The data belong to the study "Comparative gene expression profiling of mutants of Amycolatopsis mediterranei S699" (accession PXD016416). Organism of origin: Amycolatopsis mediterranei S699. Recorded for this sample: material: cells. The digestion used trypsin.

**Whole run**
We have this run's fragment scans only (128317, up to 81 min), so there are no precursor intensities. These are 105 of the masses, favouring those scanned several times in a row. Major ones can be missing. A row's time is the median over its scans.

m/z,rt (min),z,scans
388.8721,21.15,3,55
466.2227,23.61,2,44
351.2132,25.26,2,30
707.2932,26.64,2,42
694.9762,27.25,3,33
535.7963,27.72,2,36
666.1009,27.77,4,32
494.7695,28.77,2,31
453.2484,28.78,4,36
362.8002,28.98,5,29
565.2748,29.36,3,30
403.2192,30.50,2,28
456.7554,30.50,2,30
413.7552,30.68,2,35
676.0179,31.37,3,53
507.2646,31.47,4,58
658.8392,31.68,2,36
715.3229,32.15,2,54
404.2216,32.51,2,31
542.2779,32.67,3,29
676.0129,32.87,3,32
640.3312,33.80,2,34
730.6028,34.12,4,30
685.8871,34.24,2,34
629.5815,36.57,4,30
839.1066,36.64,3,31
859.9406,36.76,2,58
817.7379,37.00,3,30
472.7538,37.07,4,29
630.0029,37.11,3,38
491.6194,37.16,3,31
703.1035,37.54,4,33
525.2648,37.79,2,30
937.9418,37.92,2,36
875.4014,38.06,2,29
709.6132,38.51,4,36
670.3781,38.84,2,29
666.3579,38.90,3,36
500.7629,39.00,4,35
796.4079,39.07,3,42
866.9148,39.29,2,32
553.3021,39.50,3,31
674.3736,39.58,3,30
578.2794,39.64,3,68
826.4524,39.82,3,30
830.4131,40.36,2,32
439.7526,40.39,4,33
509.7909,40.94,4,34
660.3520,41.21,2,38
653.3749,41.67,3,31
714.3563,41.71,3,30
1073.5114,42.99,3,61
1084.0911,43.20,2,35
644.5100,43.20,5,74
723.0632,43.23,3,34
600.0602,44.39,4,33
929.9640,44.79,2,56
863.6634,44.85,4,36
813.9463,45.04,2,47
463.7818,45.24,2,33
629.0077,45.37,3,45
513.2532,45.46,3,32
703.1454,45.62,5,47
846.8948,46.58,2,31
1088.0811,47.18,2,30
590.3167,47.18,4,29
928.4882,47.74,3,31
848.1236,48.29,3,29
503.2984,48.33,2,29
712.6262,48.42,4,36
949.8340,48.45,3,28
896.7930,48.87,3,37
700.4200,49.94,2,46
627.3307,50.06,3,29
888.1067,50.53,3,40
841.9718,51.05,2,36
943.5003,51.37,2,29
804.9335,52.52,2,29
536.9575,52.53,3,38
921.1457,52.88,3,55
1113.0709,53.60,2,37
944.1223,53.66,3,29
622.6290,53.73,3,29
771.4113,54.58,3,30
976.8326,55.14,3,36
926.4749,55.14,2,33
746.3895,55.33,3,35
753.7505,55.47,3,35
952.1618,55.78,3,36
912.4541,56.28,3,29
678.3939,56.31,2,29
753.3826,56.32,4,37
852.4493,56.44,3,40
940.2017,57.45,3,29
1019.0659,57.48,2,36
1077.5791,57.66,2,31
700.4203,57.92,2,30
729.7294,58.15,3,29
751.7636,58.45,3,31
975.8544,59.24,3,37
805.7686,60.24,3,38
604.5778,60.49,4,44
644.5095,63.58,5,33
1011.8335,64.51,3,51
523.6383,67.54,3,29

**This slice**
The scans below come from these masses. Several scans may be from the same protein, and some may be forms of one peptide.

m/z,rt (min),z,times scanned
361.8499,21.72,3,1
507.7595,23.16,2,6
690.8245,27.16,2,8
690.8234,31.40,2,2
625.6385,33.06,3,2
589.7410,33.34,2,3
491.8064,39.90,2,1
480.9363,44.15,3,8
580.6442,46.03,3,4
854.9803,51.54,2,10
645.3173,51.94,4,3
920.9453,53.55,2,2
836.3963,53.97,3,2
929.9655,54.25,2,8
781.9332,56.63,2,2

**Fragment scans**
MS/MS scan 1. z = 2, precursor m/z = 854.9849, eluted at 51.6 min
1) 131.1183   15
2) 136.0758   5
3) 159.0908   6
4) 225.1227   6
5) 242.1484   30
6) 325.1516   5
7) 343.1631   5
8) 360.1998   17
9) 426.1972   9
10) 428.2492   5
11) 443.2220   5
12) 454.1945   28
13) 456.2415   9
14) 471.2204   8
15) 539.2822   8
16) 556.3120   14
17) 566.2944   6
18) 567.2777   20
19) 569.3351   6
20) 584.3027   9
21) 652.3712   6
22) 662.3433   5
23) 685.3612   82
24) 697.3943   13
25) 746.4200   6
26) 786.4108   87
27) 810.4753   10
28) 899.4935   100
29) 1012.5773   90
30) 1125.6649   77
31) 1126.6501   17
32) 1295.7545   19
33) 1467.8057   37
Peptide call: IQGDGLLLLTPVEGAGR
Posterior probability: 99%
Other candidates: n/a
Source protein: Beta-lactamase class C (RAM_43420, A0A9R0P6Q0)
Fragment assignments:
b2-17: 225.1227
b2: 242.1484
internal GDGL: 343.1631
y4: 360.1998
a5: 443.2220
b5-17: 454.1945
b5: 471.2204
a6: 556.3120
b6-18: 566.2944
b6-17: 567.2777
b6: 584.3027
y7: 685.3612
b7: 697.3943
y8: 786.4108
b8: 810.4753
y9: 899.4935
y10: 1012.5773
y11: 1125.6649
y13: 1295.7545
y15: 1467.8057

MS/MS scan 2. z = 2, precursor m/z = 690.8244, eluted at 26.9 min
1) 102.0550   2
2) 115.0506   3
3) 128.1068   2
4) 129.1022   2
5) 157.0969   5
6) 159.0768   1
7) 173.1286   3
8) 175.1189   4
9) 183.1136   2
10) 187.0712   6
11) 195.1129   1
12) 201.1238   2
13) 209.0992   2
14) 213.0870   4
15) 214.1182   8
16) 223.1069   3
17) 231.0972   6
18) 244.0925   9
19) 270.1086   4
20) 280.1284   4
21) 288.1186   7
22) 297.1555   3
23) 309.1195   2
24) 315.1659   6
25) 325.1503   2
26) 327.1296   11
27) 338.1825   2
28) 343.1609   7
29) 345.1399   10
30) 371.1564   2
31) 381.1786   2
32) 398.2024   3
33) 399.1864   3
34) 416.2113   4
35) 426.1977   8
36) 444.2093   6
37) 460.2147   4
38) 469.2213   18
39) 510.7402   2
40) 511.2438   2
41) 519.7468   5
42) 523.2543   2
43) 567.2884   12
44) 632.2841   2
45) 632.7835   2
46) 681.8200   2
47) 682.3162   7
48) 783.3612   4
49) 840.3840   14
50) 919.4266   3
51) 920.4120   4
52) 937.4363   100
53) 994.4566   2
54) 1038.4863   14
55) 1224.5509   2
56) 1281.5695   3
Peptide call: VGGETPGTDTQYR
Posterior probability: 99%
Other candidates: n/a
Source protein: Beta-lactamase class C (RAM_43420, A0A9R0P6Q0)
Fragment assignments:
imm E: 102.0550
internal GG: 115.0506
a2: 129.1022
b2: 157.0969
internal GT: 159.0768
y1: 175.1189
internal GE: 187.0712
internal ET-18: 213.0870
b3: 214.1182
internal ET: 231.0972
internal GGE: 244.0925
internal GET-18: 270.1086
internal GET: 288.1186
a4: 315.1659
b4-18: 325.1503
internal DTQ-18: 327.1296
y2: 338.1825
b4: 343.1609
internal DTQ: 345.1399
internal PGTD: 371.1564
a5: 416.2113
b5-18: 426.1977
b5: 444.2093
y8-18^2: 460.2147
y8^2: 469.2213
y9-18^2: 510.7402
y9-18^2 isotope: 511.2438
y9^2: 519.7468
b6-18: 523.2543
y4: 567.2884
y12-18^2: 632.2841
y12-18^2 isotope: 632.7835
prec-18^2: 681.8200
y5: 682.3162
y6: 783.3612
y7: 840.3840
y8-18: 919.4266
y8-17: 920.4120
y8: 937.4363
y9: 1038.4863
y11: 1224.5509
y12: 1281.5695

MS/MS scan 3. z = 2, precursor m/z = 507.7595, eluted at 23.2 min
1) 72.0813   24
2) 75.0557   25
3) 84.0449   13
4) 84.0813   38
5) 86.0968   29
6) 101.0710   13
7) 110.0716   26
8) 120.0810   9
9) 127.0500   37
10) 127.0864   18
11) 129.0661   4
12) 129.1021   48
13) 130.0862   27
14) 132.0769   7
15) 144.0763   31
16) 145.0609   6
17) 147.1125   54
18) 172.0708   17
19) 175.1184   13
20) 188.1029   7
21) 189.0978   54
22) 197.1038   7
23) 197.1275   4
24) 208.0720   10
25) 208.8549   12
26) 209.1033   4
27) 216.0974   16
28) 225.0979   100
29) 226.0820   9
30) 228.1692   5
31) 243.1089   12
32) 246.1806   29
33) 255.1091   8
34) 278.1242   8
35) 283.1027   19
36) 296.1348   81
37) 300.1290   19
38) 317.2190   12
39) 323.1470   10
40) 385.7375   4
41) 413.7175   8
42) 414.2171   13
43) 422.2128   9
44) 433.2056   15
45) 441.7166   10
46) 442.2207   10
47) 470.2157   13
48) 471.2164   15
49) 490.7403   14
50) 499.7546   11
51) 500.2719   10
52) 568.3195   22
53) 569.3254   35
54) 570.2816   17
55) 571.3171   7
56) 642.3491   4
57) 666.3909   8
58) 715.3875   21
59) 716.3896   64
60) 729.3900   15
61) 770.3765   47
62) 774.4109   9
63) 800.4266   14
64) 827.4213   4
Peptide call: not identified

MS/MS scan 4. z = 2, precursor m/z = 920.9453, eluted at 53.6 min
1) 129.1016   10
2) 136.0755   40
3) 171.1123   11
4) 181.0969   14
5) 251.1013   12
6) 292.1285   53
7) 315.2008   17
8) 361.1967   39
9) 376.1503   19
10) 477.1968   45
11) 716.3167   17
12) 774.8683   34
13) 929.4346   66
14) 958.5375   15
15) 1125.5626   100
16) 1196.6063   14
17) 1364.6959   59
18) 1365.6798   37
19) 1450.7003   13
Peptide call: TPYDPAAPVPGGIEDWR
Posterior probability: 90%
Other candidates: n/a
Source protein: Beta-lactamase class C (RAM_43420, A0A9R0P6Q0)
Fragment assignments:
imm Y: 136.0755
a2: 171.1123
b2-18: 181.0969
y2: 361.1967
internal PYD: 376.1503
b4: 477.1968
b7: 716.3167
y8: 929.4346
y10: 1125.5626
y11: 1196.6063
y13: 1364.6959
b14: 1365.6798

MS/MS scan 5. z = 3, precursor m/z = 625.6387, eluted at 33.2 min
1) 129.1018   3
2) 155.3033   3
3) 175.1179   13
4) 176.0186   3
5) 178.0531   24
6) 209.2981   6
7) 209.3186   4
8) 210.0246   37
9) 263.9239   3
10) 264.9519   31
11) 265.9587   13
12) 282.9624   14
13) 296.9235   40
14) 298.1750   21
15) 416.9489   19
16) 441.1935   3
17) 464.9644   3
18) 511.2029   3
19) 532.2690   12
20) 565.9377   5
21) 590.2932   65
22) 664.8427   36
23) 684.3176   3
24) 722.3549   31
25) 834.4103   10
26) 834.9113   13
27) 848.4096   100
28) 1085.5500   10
Peptide call: no peptide assigned

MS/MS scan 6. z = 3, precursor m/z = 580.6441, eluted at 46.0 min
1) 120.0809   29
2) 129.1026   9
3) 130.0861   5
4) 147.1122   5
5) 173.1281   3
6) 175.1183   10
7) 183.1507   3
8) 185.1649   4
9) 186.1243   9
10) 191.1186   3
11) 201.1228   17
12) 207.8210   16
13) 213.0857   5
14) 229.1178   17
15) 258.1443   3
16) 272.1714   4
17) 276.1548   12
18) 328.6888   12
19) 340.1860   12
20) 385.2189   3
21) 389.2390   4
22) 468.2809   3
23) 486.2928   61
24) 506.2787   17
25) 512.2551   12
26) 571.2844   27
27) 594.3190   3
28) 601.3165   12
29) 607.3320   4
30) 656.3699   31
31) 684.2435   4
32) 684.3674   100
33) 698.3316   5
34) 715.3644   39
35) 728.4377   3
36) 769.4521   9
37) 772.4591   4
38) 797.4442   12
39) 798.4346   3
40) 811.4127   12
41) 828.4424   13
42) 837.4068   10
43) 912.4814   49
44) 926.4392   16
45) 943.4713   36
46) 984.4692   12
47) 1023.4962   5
Peptide call: LRDEGLLDLNDPLEK
Posterior probability: 99%
Other candidates: n/a
Source protein: Beta-lactamase class C (RAM_43420, A0A9R0P6Q0)
Fragment assignments:
y1-18: 129.1026
y1-17: 130.0861
y1: 147.1122
internal LD-28: 201.1228
internal DP: 213.0857
internal LD: 229.1178
y2-18: 258.1443
y2: 276.1548
internal PLE: 340.1860
b3: 385.2189
y3: 389.2390
y4-18: 468.2809
y4: 486.2928
b5: 571.2844
y5: 601.3165
a6: 656.3699
b6: 684.3674
y6-17: 698.3316
y6: 715.3644
a7: 769.4521
b7: 797.4442
y7-17: 811.4127
y7: 828.4424
b8: 912.4814
y8-17: 926.4392
y8: 943.4713

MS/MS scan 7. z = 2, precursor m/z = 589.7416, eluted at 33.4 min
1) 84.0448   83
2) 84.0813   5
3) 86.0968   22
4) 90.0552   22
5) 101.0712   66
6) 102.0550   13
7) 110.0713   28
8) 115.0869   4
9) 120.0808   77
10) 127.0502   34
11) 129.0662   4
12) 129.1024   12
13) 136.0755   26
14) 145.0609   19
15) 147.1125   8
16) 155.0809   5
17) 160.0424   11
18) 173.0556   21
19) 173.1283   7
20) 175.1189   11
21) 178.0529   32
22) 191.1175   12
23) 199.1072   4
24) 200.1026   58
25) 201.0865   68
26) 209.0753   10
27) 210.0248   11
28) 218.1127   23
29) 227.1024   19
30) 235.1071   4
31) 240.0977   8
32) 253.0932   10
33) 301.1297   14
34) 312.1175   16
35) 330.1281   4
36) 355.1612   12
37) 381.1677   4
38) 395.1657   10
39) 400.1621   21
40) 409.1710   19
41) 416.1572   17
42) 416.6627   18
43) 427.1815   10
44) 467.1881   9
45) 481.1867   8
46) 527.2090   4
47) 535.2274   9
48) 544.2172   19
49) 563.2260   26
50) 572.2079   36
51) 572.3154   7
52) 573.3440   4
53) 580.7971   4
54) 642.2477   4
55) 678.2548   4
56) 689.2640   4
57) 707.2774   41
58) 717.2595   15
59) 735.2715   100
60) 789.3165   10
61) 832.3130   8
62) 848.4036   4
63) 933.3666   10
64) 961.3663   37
Peptide call: GDFDHYPEQA
Posterior probability: 99%
Other candidates: n/a
Source protein: ATP synthase subunit beta (atpD, A0A9R0UD36)
Fragment assignments:
imm E-18: 84.0448
y1: 90.0552
imm Q: 101.0712
imm E: 102.0550
imm H: 110.0713
imm F: 120.0808
imm Y: 136.0755
a2: 145.0609
b2: 173.0556
internal PE-28: 199.1072
y2-18: 200.1026
y2-17: 201.0865
y2: 218.1127
internal PE: 227.1024
internal DH: 253.0932
internal HY: 301.1297
y3-17: 330.1281
internal PEQ: 355.1612
internal FDH: 400.1621
internal DHY: 416.1572
b7^2: 416.6627
y4-17: 427.1815
b8^2: 481.1867
a5: 544.2172
internal FDHY: 563.2260
b5: 572.2079
a6: 707.2774
b6-18: 717.2595
b6: 735.2715
a8: 933.3666
b8: 961.3663

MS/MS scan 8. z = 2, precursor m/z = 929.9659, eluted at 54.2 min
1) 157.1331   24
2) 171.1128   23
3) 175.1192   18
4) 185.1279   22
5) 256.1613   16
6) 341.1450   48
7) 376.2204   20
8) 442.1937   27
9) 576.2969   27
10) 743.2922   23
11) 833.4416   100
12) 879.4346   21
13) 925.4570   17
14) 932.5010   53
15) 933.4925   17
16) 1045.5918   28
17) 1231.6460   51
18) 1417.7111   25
Peptide call: TPGADWDALVGSLAEGATK
Posterior probability: 99%
Other candidates: n/a
Source protein: Beta-lactamase class C (RAM_43420, A0A9R0P6Q0)
Fragment assignments:
internal AL-28: 157.1331
a2: 171.1128
internal AL: 185.1279
internal PGAD: 341.1450
y4: 376.2204
b5: 442.1937
y6: 576.2969
b7: 743.2922
y9: 833.4416
y18^2: 879.4346
y10: 932.5010
y11: 1045.5918
y13: 1231.6460
y14: 1417.7111

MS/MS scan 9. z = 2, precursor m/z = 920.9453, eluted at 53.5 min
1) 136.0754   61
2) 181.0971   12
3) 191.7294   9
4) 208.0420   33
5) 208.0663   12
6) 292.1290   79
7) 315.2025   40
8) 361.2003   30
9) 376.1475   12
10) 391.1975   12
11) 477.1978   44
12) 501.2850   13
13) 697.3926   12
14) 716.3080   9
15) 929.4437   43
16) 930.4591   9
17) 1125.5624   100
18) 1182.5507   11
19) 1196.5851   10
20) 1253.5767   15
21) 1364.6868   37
Same precursor as scan 4 and at about the same time. The peaks in common include scan 4's b4, y2, y8, y10, y11 and y13.
Peptide call: TPYDPAAPVPGGIEDWR
Posterior probability: 90%
Other candidates: n/a
Source protein: Beta-lactamase class C (RAM_43420, A0A9R0P6Q0)
Fragment assignments:
imm Y: 136.0754
b2-18: 181.0971
y2: 361.2003
internal PYD: 376.1475
b4: 477.1978
y8: 929.4437
y10: 1125.5624
y11: 1196.5851
y13: 1364.6868

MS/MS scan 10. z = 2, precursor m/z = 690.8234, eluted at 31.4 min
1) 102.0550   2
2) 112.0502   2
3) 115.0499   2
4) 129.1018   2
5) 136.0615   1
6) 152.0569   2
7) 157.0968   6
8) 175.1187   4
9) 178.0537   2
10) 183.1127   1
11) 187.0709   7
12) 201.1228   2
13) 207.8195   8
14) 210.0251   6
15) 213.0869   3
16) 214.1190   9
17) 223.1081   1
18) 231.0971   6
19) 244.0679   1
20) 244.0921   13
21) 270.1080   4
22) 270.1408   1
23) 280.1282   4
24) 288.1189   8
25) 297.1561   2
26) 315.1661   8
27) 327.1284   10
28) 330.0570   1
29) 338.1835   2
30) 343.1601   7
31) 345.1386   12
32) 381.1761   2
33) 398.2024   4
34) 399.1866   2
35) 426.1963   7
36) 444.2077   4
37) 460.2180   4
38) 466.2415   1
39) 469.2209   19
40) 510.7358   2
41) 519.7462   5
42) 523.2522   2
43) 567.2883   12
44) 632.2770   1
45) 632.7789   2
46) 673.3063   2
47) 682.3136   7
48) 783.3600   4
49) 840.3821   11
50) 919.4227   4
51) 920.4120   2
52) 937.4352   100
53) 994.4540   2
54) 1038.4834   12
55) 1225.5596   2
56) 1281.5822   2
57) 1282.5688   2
The same precursor as scan 2, but 4 min later. Shared peaks include that scan's y4, y5, y6, y7, y8, y8^2, y9 and y9^2.
Peptide call: VGGETPGTDTQYR
Posterior probability: 99%
Other candidates: n/a
Source protein: Beta-lactamase class C (RAM_43420, A0A9R0P6Q0)
Fragment assignments:
imm E: 102.0550
internal GG: 115.0499
a2: 129.1018
b2: 157.0968
y1: 175.1187
internal GE: 187.0709
internal ET-18: 213.0869
b3: 214.1190
internal ET: 231.0971
internal GGE: 244.0921
internal GET-18: 270.1080
internal GET: 288.1189
a4: 315.1661
internal DTQ-18: 327.1284
y2: 338.1835
b4: 343.1601
internal DTQ: 345.1386
b5-18: 426.1963
b5: 444.2077
y8-18^2: 460.2180
y3: 466.2415
y8^2: 469.2209
y9-18^2: 510.7358
y9^2: 519.7462
b6-18: 523.2522
y4: 567.2883
y12-18^2: 632.2770
y12-17^2: 632.7789
y5: 682.3136
y6: 783.3600
y7: 840.3821
y8-18: 919.4227
y8-17: 920.4120
y8: 937.4352
y9: 1038.4834

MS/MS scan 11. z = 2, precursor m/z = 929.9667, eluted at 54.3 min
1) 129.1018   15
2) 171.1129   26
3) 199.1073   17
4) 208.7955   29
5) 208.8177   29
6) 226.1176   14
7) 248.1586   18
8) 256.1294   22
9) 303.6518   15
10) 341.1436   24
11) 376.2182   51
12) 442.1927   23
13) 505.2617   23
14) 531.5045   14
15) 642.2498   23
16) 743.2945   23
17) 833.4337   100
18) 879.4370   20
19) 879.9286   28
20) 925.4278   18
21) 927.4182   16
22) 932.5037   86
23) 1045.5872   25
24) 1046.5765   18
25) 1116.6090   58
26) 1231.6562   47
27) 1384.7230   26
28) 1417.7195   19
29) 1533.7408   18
The same precursor as scan 8 and at about the same time. The peaks in common include that scan's b7, y4, y9, y10, y11, y13, y14 and y18^2.
Peptide call: TPGADWDALVGSLAEGATK
Posterior probability: 99%
Other candidates: n/a
Source protein: Beta-lactamase class C (RAM_43420, A0A9R0P6Q0)
Fragment assignments:
y1-18: 129.1018
a2: 171.1129
b2: 199.1073
internal PGA: 226.1176
y2: 248.1586
b3: 256.1294
internal PGAD: 341.1436
y4: 376.2182
b5: 442.1927
y5: 505.2617
internal PGADWD: 642.2498
b7: 743.2945
y9: 833.4337
y18^2: 879.4370
b9: 927.4182
y10: 932.5037
y11: 1045.5872
y13: 1231.6562
y14: 1417.7195

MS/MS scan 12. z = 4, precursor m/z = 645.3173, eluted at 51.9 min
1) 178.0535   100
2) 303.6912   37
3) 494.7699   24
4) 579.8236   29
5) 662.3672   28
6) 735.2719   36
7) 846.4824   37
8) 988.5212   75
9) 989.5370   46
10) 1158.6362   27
Peptide call: GDFDHYPEQAFLGIGGLEDLEKK
Posterior probability: 60%
Other candidates: n/a
Source protein: ATP synthase subunit beta (atpD, A0A9R0UD36), if the peptide is right
Fragment assignments:
y9^2: 494.7699
y11^2: 579.8236
b6: 735.2719
y9: 988.5212
y11: 1158.6362

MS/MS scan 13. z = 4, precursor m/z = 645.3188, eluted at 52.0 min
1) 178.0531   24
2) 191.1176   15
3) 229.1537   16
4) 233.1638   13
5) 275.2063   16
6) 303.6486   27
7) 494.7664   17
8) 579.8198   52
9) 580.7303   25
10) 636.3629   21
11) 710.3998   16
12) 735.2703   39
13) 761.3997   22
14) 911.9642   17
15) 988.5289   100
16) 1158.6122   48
Peptide call: GDFDHYPEQAFLGIGGLEDLEKK
Posterior probability: 90%
Other candidates: n/a
Source protein: ATP synthase subunit beta (atpD, A0A9R0UD36)
Fragment assignments:
y2: 275.2063
y9^2: 494.7664
y11^2: 579.8198
b10^2: 580.7303
y12^2: 636.3629
b6: 735.2703
y6: 761.3997
y9: 988.5289

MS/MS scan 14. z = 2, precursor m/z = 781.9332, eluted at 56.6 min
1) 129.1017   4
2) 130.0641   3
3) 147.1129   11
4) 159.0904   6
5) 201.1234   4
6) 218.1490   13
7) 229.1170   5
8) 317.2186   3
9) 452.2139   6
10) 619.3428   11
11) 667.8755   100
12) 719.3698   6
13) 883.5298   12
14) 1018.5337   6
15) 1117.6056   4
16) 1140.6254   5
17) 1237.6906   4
Peptide call: VEPPGAEPVAWLVAK
Posterior probability: 99%
Other candidates: n/a
Source protein: Pyridoxamine 5'-phosphate oxidase N-terminal domain-containing protein (RAM_23725, A0A9R0NZ50)
Fragment assignments:
y1-18: 129.1017
y1: 147.1129
imm W: 159.0904
a2: 201.1234
y2: 218.1490
b2: 229.1170
y3: 317.2186
internal PPGAE: 452.2139
y12^2: 619.3428
y13^2: 667.8755
y8: 883.5298
y11: 1140.6254
y12: 1237.6906

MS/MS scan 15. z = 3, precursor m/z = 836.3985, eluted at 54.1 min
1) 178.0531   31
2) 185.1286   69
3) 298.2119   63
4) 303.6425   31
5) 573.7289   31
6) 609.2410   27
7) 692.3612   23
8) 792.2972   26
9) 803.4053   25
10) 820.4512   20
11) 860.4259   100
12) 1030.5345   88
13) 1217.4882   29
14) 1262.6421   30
Peptide call: GDFDH[Carbamidomethyl]YPEQAFLGIGGLEDLEK
Posterior probability: 15%
Other candidates: GDFD[Carbamidomethyl]HYPEQAFLGIGGLEDLEK 10%; GD[Carbamidomethyl]FDHYPEQAFLGIGGLEDLEK 10%; [Carbamidomethyl]-GDFDHYPEQAFLGIGGLEDLEK 5%
The fragments leave the site open.
Source protein: ATP synthase subunit beta (atpD, A0A9R0UD36), if the peptide is right
Fragment assignments under the best match:
b9^2: 573.7289
b10^2: 609.2410
b6: 792.2972
y7: 803.4053
y8: 860.4259
y10: 1030.5345
b10: 1217.4882

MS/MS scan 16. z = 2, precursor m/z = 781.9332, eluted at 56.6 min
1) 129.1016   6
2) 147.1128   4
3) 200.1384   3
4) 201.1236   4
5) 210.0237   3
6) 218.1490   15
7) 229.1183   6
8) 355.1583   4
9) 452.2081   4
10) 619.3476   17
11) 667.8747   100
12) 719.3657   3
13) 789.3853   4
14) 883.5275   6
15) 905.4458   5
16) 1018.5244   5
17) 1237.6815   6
Same precursor as scan 14 and at about the same time. Shared peaks include that scan's b2, y1, y2, y8, y12, y12^2 and y13^2.
Peptide call: VEPPGAEPVAWLVAK
Posterior probability: 90%
Other candidates: n/a
Source protein: Pyridoxamine 5'-phosphate oxidase N-terminal domain-containing protein (RAM_23725, A0A9R0NZ50)
Fragment assignments:
y1-18: 129.1016
y1: 147.1128
y2-18: 200.1384
a2: 201.1236
y2: 218.1490
b2: 229.1183
internal PGAE: 355.1583
y12^2: 619.3476
y13^2: 667.8747
y8: 883.5275
y12: 1237.6815

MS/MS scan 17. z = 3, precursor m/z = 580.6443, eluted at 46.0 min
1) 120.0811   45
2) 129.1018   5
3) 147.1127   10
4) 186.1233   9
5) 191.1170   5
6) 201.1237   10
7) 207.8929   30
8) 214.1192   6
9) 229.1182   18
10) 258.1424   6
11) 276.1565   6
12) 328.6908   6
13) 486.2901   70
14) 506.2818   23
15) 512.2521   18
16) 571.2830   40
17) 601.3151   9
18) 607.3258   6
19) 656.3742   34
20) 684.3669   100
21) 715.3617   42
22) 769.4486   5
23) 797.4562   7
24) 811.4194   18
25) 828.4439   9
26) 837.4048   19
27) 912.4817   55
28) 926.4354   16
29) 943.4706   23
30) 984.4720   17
Same precursor as scan 6 and at about the same time. Shared peaks include scan 6's b8, y1, y2, y4, y5, y6, y7 and y8.
Peptide call: LRDEGLLDLNDPLEK
Posterior probability: 99%
Other candidates: n/a
Source protein: Beta-lactamase class C (RAM_43420, A0A9R0P6Q0)
Fragment assignments:
y1-18: 129.1018
y1: 147.1127
internal LD-28: 201.1237
internal LD: 229.1182
y2-18: 258.1424
y2: 276.1565
y4: 486.2901
b5: 571.2830
y5: 601.3151
a6: 656.3742
b6: 684.3669
y6: 715.3617
b7: 797.4562
y7-17: 811.4194
y7: 828.4439
b8: 912.4817
y8-17: 926.4354
y8: 943.4706

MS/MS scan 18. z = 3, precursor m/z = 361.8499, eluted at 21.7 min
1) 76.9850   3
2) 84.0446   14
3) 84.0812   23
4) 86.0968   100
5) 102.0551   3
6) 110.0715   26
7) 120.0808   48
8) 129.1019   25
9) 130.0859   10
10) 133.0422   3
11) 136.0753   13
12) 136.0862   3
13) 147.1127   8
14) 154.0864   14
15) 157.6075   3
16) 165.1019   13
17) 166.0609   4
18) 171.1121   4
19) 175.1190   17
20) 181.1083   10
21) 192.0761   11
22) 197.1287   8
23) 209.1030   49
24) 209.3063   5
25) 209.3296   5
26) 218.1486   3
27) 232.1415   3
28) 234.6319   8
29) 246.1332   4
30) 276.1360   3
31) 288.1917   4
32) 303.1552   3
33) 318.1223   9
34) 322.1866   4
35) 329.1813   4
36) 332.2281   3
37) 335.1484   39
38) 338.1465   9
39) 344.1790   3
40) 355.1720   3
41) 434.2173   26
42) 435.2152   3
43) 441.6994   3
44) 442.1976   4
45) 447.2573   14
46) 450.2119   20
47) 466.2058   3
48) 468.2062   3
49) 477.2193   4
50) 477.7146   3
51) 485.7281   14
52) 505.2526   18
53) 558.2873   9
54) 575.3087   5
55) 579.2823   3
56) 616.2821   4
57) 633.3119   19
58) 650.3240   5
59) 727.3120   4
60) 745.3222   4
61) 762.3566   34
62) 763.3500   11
Peptide call: IAHEQAVC[Carbamidomethyl]R
Posterior probability: 99%
Other candidates: n/a
Source protein: Beta-lactamase class C (RAM_43420, A0A9R0P6Q0)
Fragment assignments:
imm E-18: 84.0446
imm L/I: 86.0968
imm E: 102.0551
imm H: 110.0715
imm C(cam): 133.0422
internal AV: 171.1121
y1: 175.1190
internal AH-28: 181.1083
internal AH: 209.1030
y2-17: 318.1223
b3: 322.1866
y2: 335.1484
internal AHE: 338.1465
y3: 434.2173
y7-17^2: 441.6994
y7^2: 450.2119
internal AHEQ: 466.2058
y8-17^2: 477.2193
y8^2: 485.7281
y4: 505.2526
b5: 579.2823
y5-17: 616.2821
y5: 633.3119
b6: 650.3240
y6-17: 745.3222
y6: 762.3566

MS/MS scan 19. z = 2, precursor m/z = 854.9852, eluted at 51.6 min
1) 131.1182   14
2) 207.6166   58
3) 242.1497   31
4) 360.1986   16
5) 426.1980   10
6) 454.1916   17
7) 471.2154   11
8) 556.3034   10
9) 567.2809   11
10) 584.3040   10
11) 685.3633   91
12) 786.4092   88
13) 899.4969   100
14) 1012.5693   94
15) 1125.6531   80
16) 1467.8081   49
The same precursor as scan 1 and at about the same time. Shared peaks include scan 1's b6, y4, y7, y8, y9, y10, y11 and y15.
Peptide call: IQGDGLLLLTPVEGAGR
Posterior probability: 99%
Other candidates: n/a
Source protein: Beta-lactamase class C (RAM_43420, A0A9R0P6Q0)
Fragment assignments:
b2: 242.1497
y4: 360.1986
b5-17: 454.1916
b5: 471.2154
b6-17: 567.2809
b6: 584.3040
y7: 685.3633
y8: 786.4092
y9: 899.4969
y10: 1012.5693
y11: 1125.6531
y15: 1467.8081

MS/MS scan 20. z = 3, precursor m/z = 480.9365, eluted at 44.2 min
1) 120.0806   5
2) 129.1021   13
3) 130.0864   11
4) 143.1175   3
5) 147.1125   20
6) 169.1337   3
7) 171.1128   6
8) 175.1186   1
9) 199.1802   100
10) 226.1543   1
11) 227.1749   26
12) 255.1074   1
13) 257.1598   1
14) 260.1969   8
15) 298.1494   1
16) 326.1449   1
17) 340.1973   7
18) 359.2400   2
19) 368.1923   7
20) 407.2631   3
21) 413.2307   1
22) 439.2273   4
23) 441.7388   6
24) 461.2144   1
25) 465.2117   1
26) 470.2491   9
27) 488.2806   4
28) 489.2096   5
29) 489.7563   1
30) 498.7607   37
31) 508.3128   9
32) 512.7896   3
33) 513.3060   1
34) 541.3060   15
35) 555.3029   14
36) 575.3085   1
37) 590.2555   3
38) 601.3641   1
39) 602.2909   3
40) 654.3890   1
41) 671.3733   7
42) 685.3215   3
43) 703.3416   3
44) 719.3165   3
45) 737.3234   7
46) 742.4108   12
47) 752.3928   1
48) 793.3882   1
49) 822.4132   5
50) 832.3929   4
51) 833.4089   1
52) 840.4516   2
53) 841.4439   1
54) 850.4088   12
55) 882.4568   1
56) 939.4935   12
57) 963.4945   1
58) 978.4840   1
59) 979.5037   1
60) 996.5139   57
Peptide call: not identified
Seems to contain ions of: SSRPLIGEIEALR/3 at m/z 480.94, with y1 175.1186, y3 359.2400, y4 488.2806, b5 541.3060, y5 601.3641, b6 654.3890, b8 840.4516

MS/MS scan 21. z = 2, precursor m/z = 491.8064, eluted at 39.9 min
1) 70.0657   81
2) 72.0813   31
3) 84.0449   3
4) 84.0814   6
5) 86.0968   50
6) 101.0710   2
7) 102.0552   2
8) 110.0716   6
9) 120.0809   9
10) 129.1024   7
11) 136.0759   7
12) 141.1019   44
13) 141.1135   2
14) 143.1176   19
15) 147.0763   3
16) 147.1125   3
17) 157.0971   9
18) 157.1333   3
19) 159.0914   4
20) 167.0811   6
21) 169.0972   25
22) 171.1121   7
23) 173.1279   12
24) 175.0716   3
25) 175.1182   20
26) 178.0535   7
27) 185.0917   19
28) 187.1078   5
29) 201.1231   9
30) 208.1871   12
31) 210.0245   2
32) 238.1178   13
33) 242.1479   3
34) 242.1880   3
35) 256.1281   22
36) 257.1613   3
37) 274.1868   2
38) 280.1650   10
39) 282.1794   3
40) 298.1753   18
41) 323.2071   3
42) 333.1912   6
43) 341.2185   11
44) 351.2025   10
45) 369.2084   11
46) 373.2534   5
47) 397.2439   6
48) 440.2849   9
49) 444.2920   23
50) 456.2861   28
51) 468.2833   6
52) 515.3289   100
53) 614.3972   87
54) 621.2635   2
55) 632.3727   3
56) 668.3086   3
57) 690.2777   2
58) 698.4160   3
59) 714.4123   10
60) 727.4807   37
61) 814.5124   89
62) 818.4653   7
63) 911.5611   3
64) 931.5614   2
Peptide call: APSLVAAVVR
Posterior probability: 99%
Other candidates: n/a
Source protein: Beta-lactamase class C (RAM_43420, A0A9R0P6Q0)
Fragment assignments:
imm P: 70.0657
imm V: 72.0813
imm L/I: 86.0968
a2: 141.1019
internal VA-28: 143.1176
internal PS-28: 157.0971
internal PS-18: 167.0811
b2: 169.0972
internal VA: 171.1121
internal SL-28: 173.1279
y1: 175.1182
internal PS: 185.0917
internal SL: 201.1231
b3-18: 238.1178
internal VAA: 242.1479
b3: 256.1281
y2-17: 257.1613
y2: 274.1868
internal PSL-18: 280.1650
internal PSL: 298.1753
a4: 341.2185
b4-18: 351.2025
b4: 369.2084
y3: 373.2534
internal PSLV: 397.2439
a5: 440.2849
y4: 444.2920
y9^2: 456.2861
b5: 468.2833
y5: 515.3289
y6: 614.3972
y7: 727.4807
y8: 814.5124
y9: 911.5611

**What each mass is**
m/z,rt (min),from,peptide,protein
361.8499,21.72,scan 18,IAHEQAVC[Carbamidomethyl]R,Beta-lactamase class C (A0A9R0P6Q0)
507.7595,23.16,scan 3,unknown,-
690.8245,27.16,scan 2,VGGETPGTDTQYR,Beta-lactamase class C (A0A9R0P6Q0)
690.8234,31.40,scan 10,VGGETPGTDTQYR,Beta-lactamase class C (A0A9R0P6Q0)
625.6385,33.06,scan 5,unknown,-
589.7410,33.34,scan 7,GDFDHYPEQA,atpD
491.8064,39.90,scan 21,APSLVAAVVR,Beta-lactamase class C (A0A9R0P6Q0)
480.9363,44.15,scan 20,unknown,-
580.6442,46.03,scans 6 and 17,LRDEGLLDLNDPLEK,Beta-lactamase class C (A0A9R0P6Q0)
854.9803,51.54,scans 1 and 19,IQGDGLLLLTPVEGAGR,Beta-lactamase class C (A0A9R0P6Q0)
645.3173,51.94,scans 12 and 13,GDFDHYPEQAFLGIGGLEDLEKK,atpD
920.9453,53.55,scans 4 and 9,TPYDPAAPVPGGIEDWR,Beta-lactamase class C (A0A9R0P6Q0)
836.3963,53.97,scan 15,GDFDH[Carbamidomethyl]YPEQAFLGIGGLEDLEK (only a guess),"atpD, if the peptide is right"
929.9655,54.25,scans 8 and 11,TPGADWDALVGSLAEGATK,Beta-lactamase class C (A0A9R0P6Q0)
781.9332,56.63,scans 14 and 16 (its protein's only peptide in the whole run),VEPPGAEPVAWLVAK,Pyridoxamine 5'-phosphate oxidase N-terminal domain-containing protein (A0A9R0NZ50) (rests on one peptide)

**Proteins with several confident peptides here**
- Scans 1, 2, 4, 6, 8, 9, 10, 11, 17, 18, 19 and 21: 7 peptides of Beta-lactamase class C (RAM_43420, A0A9R0P6Q0). These scans cover residues 13-31, 44-56, 72-86, 120-138, 367-383 and 430-446 of its 446 residues.
- Scans 7 and 13: 2 peptides of ATP synthase subunit beta (atpD, A0A9R0UD36). These scans cover residues 446-468 of its 475 residues. Scans 12 and 15 may belong here too.